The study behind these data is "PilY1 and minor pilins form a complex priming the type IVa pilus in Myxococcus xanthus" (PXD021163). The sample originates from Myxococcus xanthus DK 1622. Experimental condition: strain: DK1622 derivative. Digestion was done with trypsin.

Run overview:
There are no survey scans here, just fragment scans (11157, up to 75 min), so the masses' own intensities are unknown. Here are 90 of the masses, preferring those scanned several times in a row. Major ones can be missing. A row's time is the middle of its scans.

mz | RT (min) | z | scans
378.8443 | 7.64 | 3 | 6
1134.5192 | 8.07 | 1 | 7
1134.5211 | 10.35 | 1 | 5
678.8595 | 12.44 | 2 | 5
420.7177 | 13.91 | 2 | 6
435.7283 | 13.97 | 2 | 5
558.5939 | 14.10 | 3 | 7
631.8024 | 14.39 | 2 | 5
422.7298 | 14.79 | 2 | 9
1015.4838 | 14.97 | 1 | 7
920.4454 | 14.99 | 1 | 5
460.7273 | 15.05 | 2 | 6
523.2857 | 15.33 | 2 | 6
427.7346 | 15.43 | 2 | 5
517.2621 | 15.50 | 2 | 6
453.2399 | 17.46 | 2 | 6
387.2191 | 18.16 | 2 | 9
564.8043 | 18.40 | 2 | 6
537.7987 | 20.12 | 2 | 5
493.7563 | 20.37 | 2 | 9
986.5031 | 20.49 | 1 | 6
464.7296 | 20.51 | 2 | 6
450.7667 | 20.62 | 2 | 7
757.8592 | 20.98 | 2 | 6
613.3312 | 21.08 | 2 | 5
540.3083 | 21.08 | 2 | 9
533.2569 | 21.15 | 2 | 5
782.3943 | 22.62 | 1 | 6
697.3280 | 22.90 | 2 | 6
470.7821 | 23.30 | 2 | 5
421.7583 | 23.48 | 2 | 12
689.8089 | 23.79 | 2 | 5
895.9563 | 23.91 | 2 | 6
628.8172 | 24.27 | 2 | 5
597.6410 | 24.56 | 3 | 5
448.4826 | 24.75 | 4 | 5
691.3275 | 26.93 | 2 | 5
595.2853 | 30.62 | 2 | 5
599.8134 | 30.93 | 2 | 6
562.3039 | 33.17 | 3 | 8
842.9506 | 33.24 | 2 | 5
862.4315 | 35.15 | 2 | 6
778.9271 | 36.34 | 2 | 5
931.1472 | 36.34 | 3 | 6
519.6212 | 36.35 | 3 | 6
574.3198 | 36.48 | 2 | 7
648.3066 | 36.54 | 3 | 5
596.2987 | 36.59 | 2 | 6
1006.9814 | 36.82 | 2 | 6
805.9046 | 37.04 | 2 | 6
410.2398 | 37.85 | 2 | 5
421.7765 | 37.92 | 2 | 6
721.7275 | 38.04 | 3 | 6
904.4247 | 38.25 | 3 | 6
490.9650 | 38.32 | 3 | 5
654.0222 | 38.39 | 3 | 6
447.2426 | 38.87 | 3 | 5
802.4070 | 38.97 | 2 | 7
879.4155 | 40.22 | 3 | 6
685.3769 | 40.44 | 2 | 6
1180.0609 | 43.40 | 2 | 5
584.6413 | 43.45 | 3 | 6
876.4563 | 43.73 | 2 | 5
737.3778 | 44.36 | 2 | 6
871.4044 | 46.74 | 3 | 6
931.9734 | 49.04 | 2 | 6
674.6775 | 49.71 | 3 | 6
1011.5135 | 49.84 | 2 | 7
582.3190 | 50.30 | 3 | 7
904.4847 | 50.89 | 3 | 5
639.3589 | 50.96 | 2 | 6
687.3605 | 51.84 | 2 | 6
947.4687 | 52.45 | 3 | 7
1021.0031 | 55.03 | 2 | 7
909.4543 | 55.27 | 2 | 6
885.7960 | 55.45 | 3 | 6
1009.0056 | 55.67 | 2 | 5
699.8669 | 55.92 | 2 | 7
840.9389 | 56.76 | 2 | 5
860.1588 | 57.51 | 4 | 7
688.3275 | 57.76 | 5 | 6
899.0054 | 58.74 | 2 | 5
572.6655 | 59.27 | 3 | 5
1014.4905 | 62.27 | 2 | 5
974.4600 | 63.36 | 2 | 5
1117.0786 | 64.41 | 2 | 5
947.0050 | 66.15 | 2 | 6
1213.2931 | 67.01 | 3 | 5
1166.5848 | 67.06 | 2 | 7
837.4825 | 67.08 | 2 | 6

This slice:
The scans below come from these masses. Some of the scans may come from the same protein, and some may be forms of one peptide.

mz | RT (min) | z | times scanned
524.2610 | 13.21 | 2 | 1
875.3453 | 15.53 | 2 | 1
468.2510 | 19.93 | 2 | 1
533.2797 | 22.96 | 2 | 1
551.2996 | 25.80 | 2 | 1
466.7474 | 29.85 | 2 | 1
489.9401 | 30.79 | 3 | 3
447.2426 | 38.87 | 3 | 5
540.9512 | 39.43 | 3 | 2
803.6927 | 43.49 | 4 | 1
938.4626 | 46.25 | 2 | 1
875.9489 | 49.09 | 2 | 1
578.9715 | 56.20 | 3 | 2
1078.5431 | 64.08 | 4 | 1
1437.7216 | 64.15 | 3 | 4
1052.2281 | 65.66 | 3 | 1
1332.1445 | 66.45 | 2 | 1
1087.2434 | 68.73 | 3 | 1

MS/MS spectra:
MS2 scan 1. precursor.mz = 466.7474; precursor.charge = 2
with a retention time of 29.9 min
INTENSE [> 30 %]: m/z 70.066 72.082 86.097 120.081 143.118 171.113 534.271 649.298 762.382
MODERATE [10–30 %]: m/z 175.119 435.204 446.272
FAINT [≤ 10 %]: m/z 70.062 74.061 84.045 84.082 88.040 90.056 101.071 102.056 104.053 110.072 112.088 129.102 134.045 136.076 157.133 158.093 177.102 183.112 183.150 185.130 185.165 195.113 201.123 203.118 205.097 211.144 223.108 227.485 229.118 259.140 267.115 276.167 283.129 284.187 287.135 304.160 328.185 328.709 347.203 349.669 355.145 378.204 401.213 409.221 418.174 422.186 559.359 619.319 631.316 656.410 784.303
Match: AVLDVMER - 99%
Identified fragments: 175.119 [y1 +R]; 304.160 [y2 +E]; 435.204 [y3 +M]; 534.271 [y4 +V]; 649.298 [y5 +D]; 762.382 [y6 +L]; 171.113 [b2 +AV]; 158.093 [y1-NH3]; 287.135 [y2-NH3]; 418.174 [y3-NH3]; 143.118 [a2]; 201.123 [int. LD-CO]; 229.118 [int. LD]; 328.185 [int. VLD]; 72.082 [imm(V)]; 84.045 [imm(E-H2O)]; 86.097 [imm(L/I)]; 88.040 [imm(D)]; 102.056 [imm(E)]; 104.053 [imm(M)]; 112.088 [imm(R-NH3)]

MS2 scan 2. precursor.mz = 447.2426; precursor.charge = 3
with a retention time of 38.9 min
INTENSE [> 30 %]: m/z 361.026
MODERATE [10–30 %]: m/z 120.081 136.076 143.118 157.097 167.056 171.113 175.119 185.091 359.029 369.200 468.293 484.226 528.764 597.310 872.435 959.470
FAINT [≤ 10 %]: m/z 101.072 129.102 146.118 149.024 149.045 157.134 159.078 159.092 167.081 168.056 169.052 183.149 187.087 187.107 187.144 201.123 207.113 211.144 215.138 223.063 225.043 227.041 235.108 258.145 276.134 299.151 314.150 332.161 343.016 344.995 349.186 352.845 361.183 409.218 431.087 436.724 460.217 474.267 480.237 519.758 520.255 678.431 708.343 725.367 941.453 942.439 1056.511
Match: VALPSFQLDGHR - 99%
Identified fragments: 175.119 [y1 +R]; 369.200 [y3 +GH]; 484.226 [y4 +D]; 597.310 [y5 +L]; 725.367 [y6 +Q]; 872.435 [y7 +F]; 436.724 [y7^2]; 959.470 [y8 +S]; 480.237 [y8^2]; 1056.511 [y9 +P]; 528.764 [y9^2]; 352.845 [y9^3]; 171.113 [b2 +VA]; 708.343 [y6-NH3]; 941.453 [y8-H2O]; 942.439 [y8-NH3]; 519.758 [y9-H2O^2]; 520.255 [y9-NH3^2]; 143.118 [a2]; 314.150 [int. PSF-H2O]; 332.161 [int. PSF]; 460.217 [int. PSFQ]; 101.072 [imm(Q)]; 120.081 [imm(F)]

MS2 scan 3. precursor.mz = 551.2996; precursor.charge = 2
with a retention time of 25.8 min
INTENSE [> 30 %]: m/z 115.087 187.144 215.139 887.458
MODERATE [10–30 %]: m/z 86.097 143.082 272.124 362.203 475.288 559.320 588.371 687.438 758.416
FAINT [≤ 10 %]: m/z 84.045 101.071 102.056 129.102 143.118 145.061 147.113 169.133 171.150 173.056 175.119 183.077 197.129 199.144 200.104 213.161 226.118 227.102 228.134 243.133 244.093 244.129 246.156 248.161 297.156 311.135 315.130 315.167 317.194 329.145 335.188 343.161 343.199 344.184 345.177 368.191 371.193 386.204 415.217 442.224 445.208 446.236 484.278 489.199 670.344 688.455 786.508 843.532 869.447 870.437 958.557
Match: TLEAQLEAAR - 99%
Identified fragments: 175.119 [y1 +R]; 246.156 [y2 +A]; 317.194 [y3 +A]; 446.236 [y4 +E]; 559.320 [y5 +L]; 758.416 [y7 +AQ]; 887.458 [y8 +E]; 215.139 [b2 +TL]; 344.184 [b3 +E]; 415.217 [b4 +A]; 335.188 [y6-H2O^2]; 869.447 [y8-H2O]; 870.437 [y8-NH3]; 197.129 [b2-H2O]; 187.144 [a2]; 115.087 [int. AA-CO]; 143.082 [int. AA]; 200.104 [int. AQ]; 243.133 [int. LE]; 272.124 [int. EAA]; 311.135 [int. EAQ-H2O]; 329.145 [int. EAQ]; 371.193 [int. QLE]; 84.045 [imm(E-H2O)]; 86.097 [imm(L/I)]; 101.071 [imm(Q)]; 102.056 [imm(E)]

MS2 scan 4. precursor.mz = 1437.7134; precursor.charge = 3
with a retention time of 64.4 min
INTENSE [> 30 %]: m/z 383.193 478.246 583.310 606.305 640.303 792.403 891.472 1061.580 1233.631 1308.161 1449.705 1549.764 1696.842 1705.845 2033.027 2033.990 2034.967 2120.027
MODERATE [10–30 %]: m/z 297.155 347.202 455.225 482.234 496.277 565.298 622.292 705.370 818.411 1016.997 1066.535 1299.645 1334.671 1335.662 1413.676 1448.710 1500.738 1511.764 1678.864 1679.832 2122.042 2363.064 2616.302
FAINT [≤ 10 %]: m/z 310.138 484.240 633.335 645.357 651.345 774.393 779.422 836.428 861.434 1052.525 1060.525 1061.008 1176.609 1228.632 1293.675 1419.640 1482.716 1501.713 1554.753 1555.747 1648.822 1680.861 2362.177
Match: GQPQAGTPVSFTLESPVPGVELSPTEGVTNTGDGIVSVQMTAR - 90%
Identified fragments: 347.202 [y3 +TAR]; 478.246 [y4 +M]; 606.305 [y5 +Q]; 705.370 [y6 +V]; 792.403 [y7 +S]; 891.472 [y8 +V]; 1061.580 [y10 +GI]; 1176.609 [y11 +D]; 1233.631 [y12 +G]; 1334.671 [y13 +T]; 1448.710 [y14 +N]; 1549.764 [y15 +T]; 1648.822 [y16 +V]; 1705.845 [y17 +G]; 2033.027 [y20 +PTE]; 1016.997 [y20^2]; 2120.027 [y21 +S]; 1060.525 [y21^2]; 2362.177 [y23 +EL]; 1308.161 [y26^2 +PGV]; 1449.705 [y29^2 +SPV]; 482.234 [b5]; 640.303 [b7 +GT]; 836.428 [b9 +PV]; 1413.676 [b14]; 1500.738 [b15 +S]; 1696.842 [b17 +PV]; 774.393 [y7-H2O]; 1299.645 [y26-NH3^2]; 622.292 [b7-H2O]; 818.411 [b9-H2O]; 1052.525 [b11-H2O]; 1482.716 [b15-H2O]; 1678.864 [b17-H2O]; 1679.832 [b17-NH3]; 297.155 [int. PQA]; 383.193 [int. PGVE]; 455.225 [int. PQAGT]; 484.240 [int. PTEGV]; 496.277 [int. PGVEL]; 583.310 [int. PGVELS]; 645.357 [int. PVSFTL]

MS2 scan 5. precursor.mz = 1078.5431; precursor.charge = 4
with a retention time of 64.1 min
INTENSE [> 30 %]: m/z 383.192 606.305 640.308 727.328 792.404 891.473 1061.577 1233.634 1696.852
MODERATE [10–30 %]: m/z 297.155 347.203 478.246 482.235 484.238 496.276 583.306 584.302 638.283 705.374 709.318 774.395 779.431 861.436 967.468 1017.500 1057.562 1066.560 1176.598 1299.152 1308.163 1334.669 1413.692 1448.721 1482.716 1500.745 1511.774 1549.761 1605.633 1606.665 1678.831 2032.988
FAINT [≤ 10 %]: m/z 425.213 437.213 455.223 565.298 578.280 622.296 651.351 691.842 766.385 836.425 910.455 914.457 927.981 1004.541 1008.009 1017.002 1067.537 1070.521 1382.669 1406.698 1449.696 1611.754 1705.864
Same neutral mass as scan 4, in a different charge state and at about the same time. The peaks in common include scan 4's y12, y13, y14, y15, y17, y20, y20^2 and y26^2.
Match: GQPQAGTPVSFTLESPVPGVELSPTEGVTNTGDGIVSVQMTAR - 90%
Identified fragments: 347.203 [y3 +TAR]; 478.246 [y4 +M]; 606.305 [y5 +Q]; 705.374 [y6 +V]; 792.404 [y7 +S]; 891.473 [y8 +V]; 1004.541 [y9 +I]; 1061.577 [y10 +G]; 1176.598 [y11 +D]; 1233.634 [y12 +G]; 1334.669 [y13 +T]; 1448.721 [y14 +N]; 1549.761 [y15 +T]; 1705.864 [y17 +GV]; 2032.988 [y20 +PTE]; 1017.002 [y20^2]; 1308.163 [y26^2]; 482.235 [b5]; 640.308 [b7 +GT]; 836.425 [b9 +PV]; 1070.521 [b11 +SF]; 1413.692 [b14 +TLE]; 1500.745 [b15 +S]; 1696.852 [b17 +PV]; 774.395 [y7-H2O]; 766.385 [y15-H2O^2]; 1008.009 [y20-H2O^2]; 1299.152 [y26-H2O^2]; 622.296 [b7-H2O]; 1482.716 [b15-H2O]; 1678.831 [b17-H2O]; 297.155 [int. PQA]; 383.192 [int. PGVE]; 425.213 [int. QPQA]; 455.223 [int. PQAGT]; 484.238 [int. PTEGV]; 496.276 [int. PGVEL]; 583.306 [int. PGVELS]; 1017.500 [y20^2 iso1]

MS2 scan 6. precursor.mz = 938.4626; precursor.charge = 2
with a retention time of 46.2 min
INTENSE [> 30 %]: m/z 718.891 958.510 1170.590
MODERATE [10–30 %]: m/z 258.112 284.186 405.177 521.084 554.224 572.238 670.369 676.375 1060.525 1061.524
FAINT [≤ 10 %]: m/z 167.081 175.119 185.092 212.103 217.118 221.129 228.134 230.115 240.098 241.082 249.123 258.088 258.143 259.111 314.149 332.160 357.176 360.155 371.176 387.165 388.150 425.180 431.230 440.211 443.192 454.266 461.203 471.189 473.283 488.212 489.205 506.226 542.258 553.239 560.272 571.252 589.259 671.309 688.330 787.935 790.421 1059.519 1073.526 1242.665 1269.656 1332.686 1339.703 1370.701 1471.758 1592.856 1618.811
Match: QEFTTVPDPANPGSFIR - 99%
Identified fragments: 175.119 [y1 +R]; 676.375 [y6]; 790.421 [y7 +N]; 431.230 [y8^2 +A]; 958.510 [y9 +P]; 1073.526 [y10 +D]; 1170.590 [y11 +P]; 1269.656 [y12 +V]; 1370.701 [y13 +T]; 1471.758 [y14 +T]; 1618.811 [y15 +F]; 258.112 [b2 +QE]; 405.177 [b3 +F]; 506.226 [b4 +T]; 240.098 [b2-H2O]; 241.082 [b2-NH3]; 387.165 [b3-H2O]; 388.150 [b3-NH3]; 488.212 [b4-H2O]; 489.205 [b4-NH3]; 589.259 [b5-H2O]; 688.330 [b6-H2O]; 230.115 [a2]; 212.103 [int. NP]; 221.129 [int. FT-CO]; 249.123 [int. FT]

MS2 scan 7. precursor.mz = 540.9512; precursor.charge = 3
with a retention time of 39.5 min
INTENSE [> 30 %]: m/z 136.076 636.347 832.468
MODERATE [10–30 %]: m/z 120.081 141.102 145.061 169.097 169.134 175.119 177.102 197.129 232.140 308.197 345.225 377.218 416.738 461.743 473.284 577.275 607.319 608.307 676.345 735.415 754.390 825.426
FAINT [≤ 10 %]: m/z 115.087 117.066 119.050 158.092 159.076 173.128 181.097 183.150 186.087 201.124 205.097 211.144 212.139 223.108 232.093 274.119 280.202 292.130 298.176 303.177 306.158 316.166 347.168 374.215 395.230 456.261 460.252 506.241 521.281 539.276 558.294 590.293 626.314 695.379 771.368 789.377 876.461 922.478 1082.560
Match: SGSPPLSYPVYQGIR - 99%
Identified fragments: 175.119 [y1 +R]; 345.225 [y3 +GI]; 473.284 [y4 +Q]; 636.347 [y5 +Y]; 735.415 [y6 +V]; 832.468 [y7 +P]; 416.738 [y7^2]; 1082.560 [y9 +SY]; 695.379 [y12^2 +PPL]; 145.061 [b2 +SG]; 232.093 [b3 +S]; 626.314 [b7]; 789.377 [b8 +Y]; 158.092 [y1-NH3]; 456.261 [y4-NH3]; 608.307 [b7-H2O]; 771.368 [b8-H2O]; 117.066 [a2]; 169.134 [int. PV-CO]; 173.128 [int. LS-CO]; 183.150 [int. PL-CO]; 186.087 [int. QG]; 197.129 [int. PV]; 201.124 [int. LS]; 211.144 [int. PL]; 292.130 [int. YQ]; 298.176 [int. PLS]; 308.197 [int. PPL]; 395.230 [int. SPPL]; 558.294 [int. PPLSY]; 136.076 [imm(Y)]

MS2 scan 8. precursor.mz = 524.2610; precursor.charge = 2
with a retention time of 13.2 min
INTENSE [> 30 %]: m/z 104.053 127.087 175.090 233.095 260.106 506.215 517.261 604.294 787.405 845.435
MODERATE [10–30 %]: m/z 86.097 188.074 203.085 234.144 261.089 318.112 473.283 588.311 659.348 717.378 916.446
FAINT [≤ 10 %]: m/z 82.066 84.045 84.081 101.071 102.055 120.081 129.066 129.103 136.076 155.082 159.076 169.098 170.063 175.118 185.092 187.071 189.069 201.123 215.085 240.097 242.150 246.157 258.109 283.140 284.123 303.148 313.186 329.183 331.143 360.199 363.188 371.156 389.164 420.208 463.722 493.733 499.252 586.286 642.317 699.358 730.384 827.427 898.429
Match: AMGALSPGESK - 99%
Identified fragments: 234.144 [y2 +SK]; 363.188 [y3 +E]; 420.208 [y4 +G]; 517.261 [y5 +P]; 604.294 [y6 +S]; 717.378 [y7 +L]; 845.435 [y9 +GA]; 203.085 [b2 +AM]; 260.106 [b3 +G]; 331.143 [b4 +A]; 129.103 [y1-H2O]; 499.252 [y5-H2O]; 586.286 [y6-H2O]; 827.427 [y9-H2O]; 175.090 [a2]; 303.148 [a4]; 101.071 [int. GA-CO]; 127.087 [int. PG-CO]; 129.066 [int. GA]; 155.082 [int. PG]; 159.076 [int. GE-CO]; 185.092 [int. SP]; 187.071 [int. GE]; 189.069 [int. MG]; 201.123 [int. LS]; 242.150 [int. GAL]; 284.123 [int. PGE]; 329.183 [int. GALS]; 371.156 [int. SPGE]; 84.045 [imm(E-H2O)]; 84.081 [imm(K-NH3)]; 86.097 [imm(L/I)]; 102.055 [imm(E)]; 104.053 [imm(M)]
Looks chimeric with: MEGAADLNAR [z=2] - 175.118 [y1]; 246.157 [y2]; 261.089 [b2]; 318.112 [b3]; 360.199 [y3]; 473.283 [y4]; 588.311 [y5]; 659.348 [y6]; 730.384 [y7]; 787.405 [y8]; 916.446 [y9]

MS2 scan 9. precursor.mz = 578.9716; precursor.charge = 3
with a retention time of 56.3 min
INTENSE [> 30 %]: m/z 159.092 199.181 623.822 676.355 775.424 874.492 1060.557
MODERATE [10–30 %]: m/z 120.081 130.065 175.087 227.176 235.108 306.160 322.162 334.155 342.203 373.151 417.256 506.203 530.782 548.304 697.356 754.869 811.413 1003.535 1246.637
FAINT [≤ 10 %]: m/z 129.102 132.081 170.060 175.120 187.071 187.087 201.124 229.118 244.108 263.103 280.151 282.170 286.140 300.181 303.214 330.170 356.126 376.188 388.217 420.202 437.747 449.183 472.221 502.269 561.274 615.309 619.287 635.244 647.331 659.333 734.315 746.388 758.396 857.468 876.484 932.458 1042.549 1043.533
Match: ILDFWGEVVQMNRK - 99%
Identified fragments: 303.214 [y2 +RK]; 417.256 [y3 +N]; 676.355 [y5 +QM]; 775.424 [y6 +V]; 388.217 [y6^2]; 874.492 [y7 +V]; 437.747 [y7^2]; 1003.535 [y8 +E]; 502.269 [y8^2]; 1060.557 [y9 +G]; 530.782 [y9^2]; 1246.637 [y10 +W]; 623.822 [y10^2]; 697.356 [y11^2 +F]; 754.869 [y12^2 +D]; 811.413 [y13^2 +L]; 227.176 [b2 +IL]; 342.203 [b3 +D]; 129.102 [y1-H2O]; 659.333 [y5-NH3]; 330.170 [y5-NH3^2]; 758.396 [y6-NH3]; 857.468 [y7-NH3]; 1042.549 [y9-H2O]; 1043.533 [y9-NH3]; 615.309 [y10-NH3^2]; 199.181 [a2]; 187.071 [int. GE]; 201.124 [int. LD-CO]; 229.118 [int. LD]; 235.108 [int. DF-CO]; 244.108 [int. WG]; 263.103 [int. DF]; 286.140 [int. GEV]; 306.160 [int. FW-CO]; 334.155 [int. FW]; 373.151 [int. WGE]; 376.188 [int. LDF]; 449.183 [int. DFW]; 472.221 [int. WGEV]; 506.203 [int. DFWG]; 120.081 [imm(F)]; 159.092 [imm(W)]

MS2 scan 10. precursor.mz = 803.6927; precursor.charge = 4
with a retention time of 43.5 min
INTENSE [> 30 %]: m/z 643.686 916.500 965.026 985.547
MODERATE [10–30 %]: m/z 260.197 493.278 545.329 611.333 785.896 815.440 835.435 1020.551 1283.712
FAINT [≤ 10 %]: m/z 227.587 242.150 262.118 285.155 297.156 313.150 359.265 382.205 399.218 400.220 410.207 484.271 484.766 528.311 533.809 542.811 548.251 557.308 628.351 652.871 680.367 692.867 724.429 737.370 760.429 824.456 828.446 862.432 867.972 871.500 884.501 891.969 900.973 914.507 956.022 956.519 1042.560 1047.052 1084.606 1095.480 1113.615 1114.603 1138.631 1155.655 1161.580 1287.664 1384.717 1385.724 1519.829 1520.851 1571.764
Match: GIAGTKPVFNVAQPPSGAPVERPLPADADVLK - 99%
Identified fragments: 260.197 [y2 +LK]; 359.265 [y3 +V]; 545.329 [y5 +AD]; 828.446 [y8 +PAD]; 760.429 [y14^2]; 824.456 [y16^2 +GA]; 867.972 [y17^2 +S]; 916.500 [y18^2 +P]; 611.333 [y18^3]; 965.026 [y19^2 +P]; 643.686 [y19^3]; 242.150 [b3 +GIA]; 400.220 [b5 +GT]; 528.311 [b6 +K]; 724.429 [b8 +PV]; 871.500 [b9 +F]; 985.547 [b10 +N]; 493.278 [b10^2]; 1084.606 [b11 +V]; 542.811 [b11^2]; 1155.655 [b12 +A]; 1283.712 [b13 +Q]; 956.022 [y19-H2O^2]; 956.519 [y19-NH3^2]; 1020.551 [y20-NH3^2]; 382.205 [b5-H2O]; 484.271 [b10-H2O^2]; 484.766 [b10-NH3^2]; 533.809 [b11-H2O^2]; 1138.631 [b12-NH3]; 262.118 [int. FN]; 285.155 [int. NVA]; 297.156 [int. AQP]; 313.150 [int. PSGA]; 557.308 [int. PVFNV]

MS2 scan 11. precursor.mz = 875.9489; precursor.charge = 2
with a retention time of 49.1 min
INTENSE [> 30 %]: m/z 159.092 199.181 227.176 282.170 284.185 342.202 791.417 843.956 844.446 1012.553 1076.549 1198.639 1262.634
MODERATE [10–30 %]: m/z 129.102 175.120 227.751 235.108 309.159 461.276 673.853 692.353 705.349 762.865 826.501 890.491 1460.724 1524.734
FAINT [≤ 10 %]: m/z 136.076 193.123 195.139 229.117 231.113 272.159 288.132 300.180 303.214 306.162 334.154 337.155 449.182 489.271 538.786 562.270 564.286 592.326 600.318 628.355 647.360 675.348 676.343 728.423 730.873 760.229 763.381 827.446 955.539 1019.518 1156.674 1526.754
Against scan 9, the neutral mass is about 15.99 Da heavier. The peaks in common include scan 9's b2, b3 and y2. Shifted by that mass: that scan's y5 to 692.353, y6 to 791.417, y7 to 890.491, y8 to 1019.518, y9 to 1076.549.
Match: ILDFWGEVVQM(ox)NRK - 99%
Identified fragments: 303.214 [y2 +RK]; 564.286 [y4 +M(ox)N]; 692.353 [y5 +Q]; 791.417 [y6 +V]; 890.491 [y7 +V]; 1019.518 [y8 +E]; 1076.549 [y9 +G]; 538.786 [y9^2]; 1262.634 [y10 +W]; 705.349 [y11^2 +F]; 1524.734 [y12 +D]; 762.865 [y12^2]; 227.176 [b2 +IL]; 342.202 [b3 +D]; 489.271 [b4 +F]; 675.348 [b5 +W]; 129.102 [y1-H2O]; 628.355 [y5-CH4SO]; 1012.553 [y9-CH4SO]; 1198.639 [y10-CH4SO]; 1460.724 [y12-CH4SO]; 199.181 [a2]; 461.276 [a4]; 843.956 [prec-CH4SO^2]; 229.117 [int. LD]; 306.162 [int. FW-CO]; 334.154 [int. FW]; 449.182 [int. DFW]; 562.270 [int. LDFW]; 159.092 [imm(W)]

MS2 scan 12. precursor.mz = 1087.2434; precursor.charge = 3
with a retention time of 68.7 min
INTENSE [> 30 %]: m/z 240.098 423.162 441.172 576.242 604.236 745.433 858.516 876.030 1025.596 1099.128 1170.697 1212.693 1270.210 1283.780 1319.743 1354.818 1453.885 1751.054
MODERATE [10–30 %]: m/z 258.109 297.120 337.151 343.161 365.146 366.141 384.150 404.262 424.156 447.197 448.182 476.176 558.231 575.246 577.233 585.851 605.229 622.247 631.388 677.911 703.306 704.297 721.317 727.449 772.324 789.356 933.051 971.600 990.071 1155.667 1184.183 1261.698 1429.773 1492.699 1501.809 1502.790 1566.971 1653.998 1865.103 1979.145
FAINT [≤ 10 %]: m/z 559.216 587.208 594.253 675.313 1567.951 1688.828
Match: EQGSGYVDGGIFANNPSLVALAQIINNITRK - 99%
Identified fragments: 404.262 [y3 +TRK]; 631.388 [y5 +NI]; 745.433 [y6 +N]; 858.516 [y7 +I]; 971.600 [y8 +I]; 1170.697 [y10 +AQ]; 585.851 [y10^2]; 1283.780 [y11 +L]; 1354.818 [y12 +A]; 677.911 [y12^2]; 1453.885 [y13 +V]; 727.449 [y13^2]; 1566.971 [y14 +L]; 1653.998 [y15 +S]; 1751.054 [y16 +P]; 876.030 [y16^2]; 1865.103 [y17 +N]; 933.051 [y17^2]; 1979.145 [y18 +N]; 990.071 [y18^2]; 1025.596 [y19^2 +A]; 1099.128 [y20^2 +F]; 1155.667 [y21^2 +I]; 1184.183 [y22^2 +G]; 1212.693 [y23^2 +G]; 1270.210 [y24^2 +D]; 1319.743 [y25^2 +V]; 1429.773 [y27^2 +GY]; 1501.809 [y29^2 +GS]; 258.109 [b2 +EQ]; 622.247 [b6]; 721.317 [b7 +V]; 1261.698 [y24-NH3^2]; 240.098 [b2-H2O]; 297.120 [b3-H2O]; 384.150 [b4-H2O]; 441.172 [b5-H2O]; 604.236 [b6-H2O]; 703.306 [b7-H2O]; 704.297 [b7-NH3]; 594.253 [a6]; 343.161 [int. DGGI]; 365.146 [int. GSGY]; 447.197 [int. FANN]

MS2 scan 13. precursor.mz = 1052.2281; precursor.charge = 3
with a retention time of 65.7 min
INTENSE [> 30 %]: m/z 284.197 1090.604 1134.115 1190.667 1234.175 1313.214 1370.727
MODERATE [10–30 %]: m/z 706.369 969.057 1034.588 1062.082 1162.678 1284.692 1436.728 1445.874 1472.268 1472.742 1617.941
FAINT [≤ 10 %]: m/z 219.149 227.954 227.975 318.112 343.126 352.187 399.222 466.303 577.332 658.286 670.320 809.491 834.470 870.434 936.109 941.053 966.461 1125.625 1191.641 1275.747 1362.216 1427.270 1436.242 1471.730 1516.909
Match: VLAMDGTSISGGEGYVTAGLLKSLKETLTSR - 99%
Identified fragments: 577.332 [y5]; 706.369 [y6 +E]; 834.470 [y7 +K]; 1034.588 [y9 +SL]; 1162.678 [y10 +K]; 1275.747 [y11 +L]; 1445.874 [y13 +GL]; 1516.909 [y14 +A]; 1617.941 [y15 +T]; 809.491 [y15^2]; 969.057 [y18^2 +GYV]; 1062.082 [y20^2 +GE]; 1090.604 [y21^2 +G]; 1134.115 [y22^2 +S]; 1190.667 [y23^2 +I]; 1234.175 [y24^2 +S]; 1284.692 [y25^2 +T]; 1313.214 [y26^2 +G]; 1370.727 [y27^2 +D]; 1436.242 [y28^2 +M]; 284.197 [b3 +VLA]; 1362.216 [y27-NH3^2]; 670.320 [b7-H2O]; 870.434 [b9-H2O]; 318.112 [int. AMD]

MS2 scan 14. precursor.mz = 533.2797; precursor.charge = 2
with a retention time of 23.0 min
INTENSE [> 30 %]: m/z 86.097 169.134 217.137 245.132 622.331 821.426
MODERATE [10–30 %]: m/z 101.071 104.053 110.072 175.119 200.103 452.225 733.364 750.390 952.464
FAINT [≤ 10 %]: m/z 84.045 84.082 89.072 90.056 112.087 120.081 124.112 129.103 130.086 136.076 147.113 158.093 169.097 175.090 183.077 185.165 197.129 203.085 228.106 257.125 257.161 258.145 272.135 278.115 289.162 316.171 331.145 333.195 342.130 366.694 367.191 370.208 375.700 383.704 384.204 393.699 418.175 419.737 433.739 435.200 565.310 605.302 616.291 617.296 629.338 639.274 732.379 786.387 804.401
Match: LMAQGLYNR - 99%
Identified fragments: 175.119 [y1 +R]; 289.162 [y2 +N]; 452.225 [y3 +Y]; 565.310 [y4 +L]; 622.331 [y5 +G]; 750.390 [y6 +Q]; 375.700 [y6^2]; 821.426 [y7 +A]; 952.464 [y8 +M]; 245.132 [b2 +LM]; 316.171 [b3 +A]; 158.093 [y1-NH3]; 272.135 [y2-NH3]; 435.200 [y3-NH3]; 605.302 [y5-NH3]; 733.364 [y6-NH3]; 804.401 [y7-NH3]; 217.137 [a2]; 175.090 [int. MA-CO]; 200.103 [int. AQ]; 203.085 [int. MA]; 257.125 [int. AQG]; 278.115 [int. YN]; 331.145 [int. MAQ]; 370.208 [int. AQGL]; 84.045 [imm(Q-NH3)]; 86.097 [imm(L/I)]; 101.071 [imm(Q)]; 104.053 [imm(M)]; 112.087 [imm(R-NH3)]; 136.076 [imm(Y)]

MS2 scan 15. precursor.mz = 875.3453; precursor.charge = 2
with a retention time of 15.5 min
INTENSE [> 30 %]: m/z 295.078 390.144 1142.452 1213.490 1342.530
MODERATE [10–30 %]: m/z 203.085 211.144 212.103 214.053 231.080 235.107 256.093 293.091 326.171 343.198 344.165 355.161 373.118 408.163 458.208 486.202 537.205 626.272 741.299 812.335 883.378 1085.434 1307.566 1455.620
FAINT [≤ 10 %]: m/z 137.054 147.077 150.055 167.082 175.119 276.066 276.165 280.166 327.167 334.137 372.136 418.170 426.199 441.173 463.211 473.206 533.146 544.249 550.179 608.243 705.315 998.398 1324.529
Match: M(ox)M(ox)LEAGSDAADYQC(cam)R - 99%
Identified fragments: 175.119 [y1 +R]; 463.211 [y3 +QC(cam)]; 626.272 [y4 +Y]; 741.299 [y5 +D]; 812.335 [y6 +A]; 883.378 [y7 +A]; 998.398 [y8 +D]; 1085.434 [y9 +S]; 1142.452 [y10 +G]; 1213.490 [y11 +A]; 1342.530 [y12 +E]; 1455.620 [y13 +L]; 295.078 [b2 +M(ox)M(ox)]; 408.163 [b3 +L]; 537.205 [b4 +E]; 608.243 [b5 +A]; 1324.529 [y12-H2O]; 231.080 [b2-CH4SO]; 344.165 [b3-CH4SO]; 473.206 [b4-CH4SO]

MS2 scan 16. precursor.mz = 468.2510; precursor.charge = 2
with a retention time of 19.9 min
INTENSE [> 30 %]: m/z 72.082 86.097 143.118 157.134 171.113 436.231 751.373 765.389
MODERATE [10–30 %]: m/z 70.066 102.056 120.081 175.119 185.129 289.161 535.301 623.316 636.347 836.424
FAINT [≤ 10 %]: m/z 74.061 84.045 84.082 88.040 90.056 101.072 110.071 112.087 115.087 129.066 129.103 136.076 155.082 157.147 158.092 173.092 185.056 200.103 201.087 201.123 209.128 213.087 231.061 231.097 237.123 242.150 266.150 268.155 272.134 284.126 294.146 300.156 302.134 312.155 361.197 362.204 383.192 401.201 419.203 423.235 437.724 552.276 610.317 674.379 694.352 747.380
Match: VAETVFGGR - 99%
Identified fragments: 175.119 [y1 +R]; 289.161 [y3 +GG]; 436.231 [y4 +F]; 535.301 [y5 +V]; 268.155 [y5^2]; 636.347 [y6 +T]; 765.389 [y7 +E]; 836.424 [y8 +A]; 171.113 [b2 +VA]; 300.156 [b3 +E]; 401.201 [b4 +T]; 158.092 [y1-NH3]; 272.134 [y3-NH3]; 419.203 [y4-NH3]; 747.380 [y7-H2O]; 143.118 [a2]; 173.092 [int. AE-CO]; 201.087 [int. AE]; 201.123 [int. TV]; 213.087 [int. ET-H2O]; 231.097 [int. ET]; 284.126 [int. AET-H2O]; 302.134 [int. AET]; 72.082 [imm(V)]; 74.061 [imm(T)]; 84.045 [imm(E-H2O)]; 102.056 [imm(E)]; 112.087 [imm(R-NH3)]; 120.081 [imm(F)]

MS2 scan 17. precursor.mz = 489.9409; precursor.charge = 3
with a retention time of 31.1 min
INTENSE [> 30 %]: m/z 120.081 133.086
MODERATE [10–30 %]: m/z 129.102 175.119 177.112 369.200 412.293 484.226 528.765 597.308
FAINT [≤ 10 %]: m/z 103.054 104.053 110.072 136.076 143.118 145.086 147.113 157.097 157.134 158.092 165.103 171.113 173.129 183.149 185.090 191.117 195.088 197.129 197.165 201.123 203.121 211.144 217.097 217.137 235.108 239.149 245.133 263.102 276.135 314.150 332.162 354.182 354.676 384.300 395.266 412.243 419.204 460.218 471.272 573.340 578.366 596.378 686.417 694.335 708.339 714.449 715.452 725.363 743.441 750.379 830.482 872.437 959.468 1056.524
Against scan 2, the neutral mass is about 128.09 Da heavier. Shared peaks include that scan's y3, y4, y5, y6, y7, y8, y9 and y9^2.
Match: KVALPSFQLDGHR - 99%
Identified fragments: 175.119 [y1 +R]; 369.200 [y3 +GH]; 484.226 [y4 +D]; 597.308 [y5 +L]; 725.363 [y6 +Q]; 872.437 [y7 +F]; 959.468 [y8 +S]; 1056.524 [y9 +P]; 528.765 [y9^2]; 412.293 [b4]; 596.378 [b6 +PS]; 743.441 [b7 +F]; 158.092 [y1-NH3]; 708.339 [y6-NH3]; 354.182 [y6-H2O^2]; 354.676 [y6-NH3^2]; 211.144 [b2-NH3]; 395.266 [b4-NH3]; 578.366 [b6-H2O]; 384.300 [a4]; 715.452 [a7]; 143.118 [int. VA-CO]; 157.097 [int. PS-CO]; 171.113 [int. VA]; 185.090 [int. PS]; 195.088 [int. GH]; 217.097 [int. SF-H2O]; 235.108 [int. SF]; 276.135 [int. FQ]; 314.150 [int. PSF-H2O]; 332.162 [int. PSF]; 460.218 [int. PSFQ]; 110.072 [imm(H)]; 120.081 [imm(F)]

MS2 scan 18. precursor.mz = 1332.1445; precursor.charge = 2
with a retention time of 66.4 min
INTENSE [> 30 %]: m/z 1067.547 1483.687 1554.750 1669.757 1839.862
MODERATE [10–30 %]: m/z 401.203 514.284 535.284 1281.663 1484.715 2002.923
Match: LSELAFYGLDASDVDGFASAVSATTR - 90%
Identified fragments: 535.284 [y5]; 1067.547 [y11]; 1281.663 [y13 +VD]; 1483.687 [y15 +SD]; 1554.750 [y16 +A]; 1669.757 [y17 +D]; 1839.862 [y19 +GL]; 2002.923 [y20 +Y]; 514.284 [b5]; 401.203 [int. SELA]

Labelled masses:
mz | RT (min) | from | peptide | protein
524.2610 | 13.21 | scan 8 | AMGALSPGESK | Outer membrane efflux protein (Q1D4S2)
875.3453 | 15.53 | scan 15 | M(ox)M(ox)LEAGSDAADYQC(cam)R | Patatin-like phospholipase family protein (Q1D4F3)
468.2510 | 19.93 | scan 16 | VAETVFGGR | Peptidase, M16 (Pitrilysin) family (Q1DE68)
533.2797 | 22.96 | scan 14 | LMAQGLYNR | Outer membrane efflux protein (Q1D4S2)
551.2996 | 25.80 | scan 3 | TLEAQLEAAR | Outer membrane efflux protein (Q1D4S2)
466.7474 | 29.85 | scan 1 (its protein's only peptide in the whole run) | AVLDVMER | Uncharacterized protein (Q1DCM7) (rests on one peptide)
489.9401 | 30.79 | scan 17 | KVALPSFQLDGHR | Patatin-like phospholipase family protein (Q1D4F3)
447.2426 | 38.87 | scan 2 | VALPSFQLDGHR | Patatin-like phospholipase family protein (Q1D4F3)
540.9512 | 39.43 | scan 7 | SGSPPLSYPVYQGIR | Patatin-like phospholipase family protein (Q1D4F3)
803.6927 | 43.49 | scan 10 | GIAGTKPVFNVAQPPSGAPVERPLPADADVLK | Lipoprotein (Q1D1K7)
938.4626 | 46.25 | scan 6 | QEFTTVPDPANPGSFIR | Outer membrane efflux protein (Q1D4S2)
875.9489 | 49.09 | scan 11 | ILDFWGEVVQM(ox)NRK | Patatin-like phospholipase family protein (Q1D4F3)
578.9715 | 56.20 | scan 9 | ILDFWGEVVQMNRK | Patatin-like phospholipase family protein (Q1D4F3)
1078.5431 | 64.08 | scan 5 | GQPQAGTPVSFTLESPVPGVELSPTEGVTNTGDGIVSVQMTAR | -
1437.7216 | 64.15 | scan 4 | GQPQAGTPVSFTLESPVPGVELSPTEGVTNTGDGIVSVQMTAR | -
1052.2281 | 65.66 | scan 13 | VLAMDGTSISGGEGYVTAGLLKSLKETLTSR | Patatin-like phospholipase family protein (Q1D4F3)
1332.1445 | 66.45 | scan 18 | LSELAFYGLDASDVDGFASAVSATTR | Peptidase, M16 (Pitrilysin) family (Q1DE68)
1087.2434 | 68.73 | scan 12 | EQGSGYVDGGIFANNPSLVALAQIINNITRK | Patatin-like phospholipase family protein (Q1D4F3)

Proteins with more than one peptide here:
- Scans 2, 7, 9, 11, 12, 13, 15 and 17: 7 peptides of Patatin-like phospholipase family protein (MXAN_4295, Q1D4F3). These scans cover residues 5-35, 74-87, 130-142, 175-220 and 282-296 of its 359 residues.
- Scans 3, 6, 8 and 14: 4 peptides of Outer membrane efflux protein (MXAN_4176, Q1D4S2). These scans cover residues 76-92, 291-299, 368-377 and 438-448 of its 448 residues.
- Scans 16 and 18: 2 peptides of Peptidase, M16 (Pitrilysin) family (MXAN_0792, Q1DE68). These scans cover residues 307-315 and 407-432 of its 486 residues.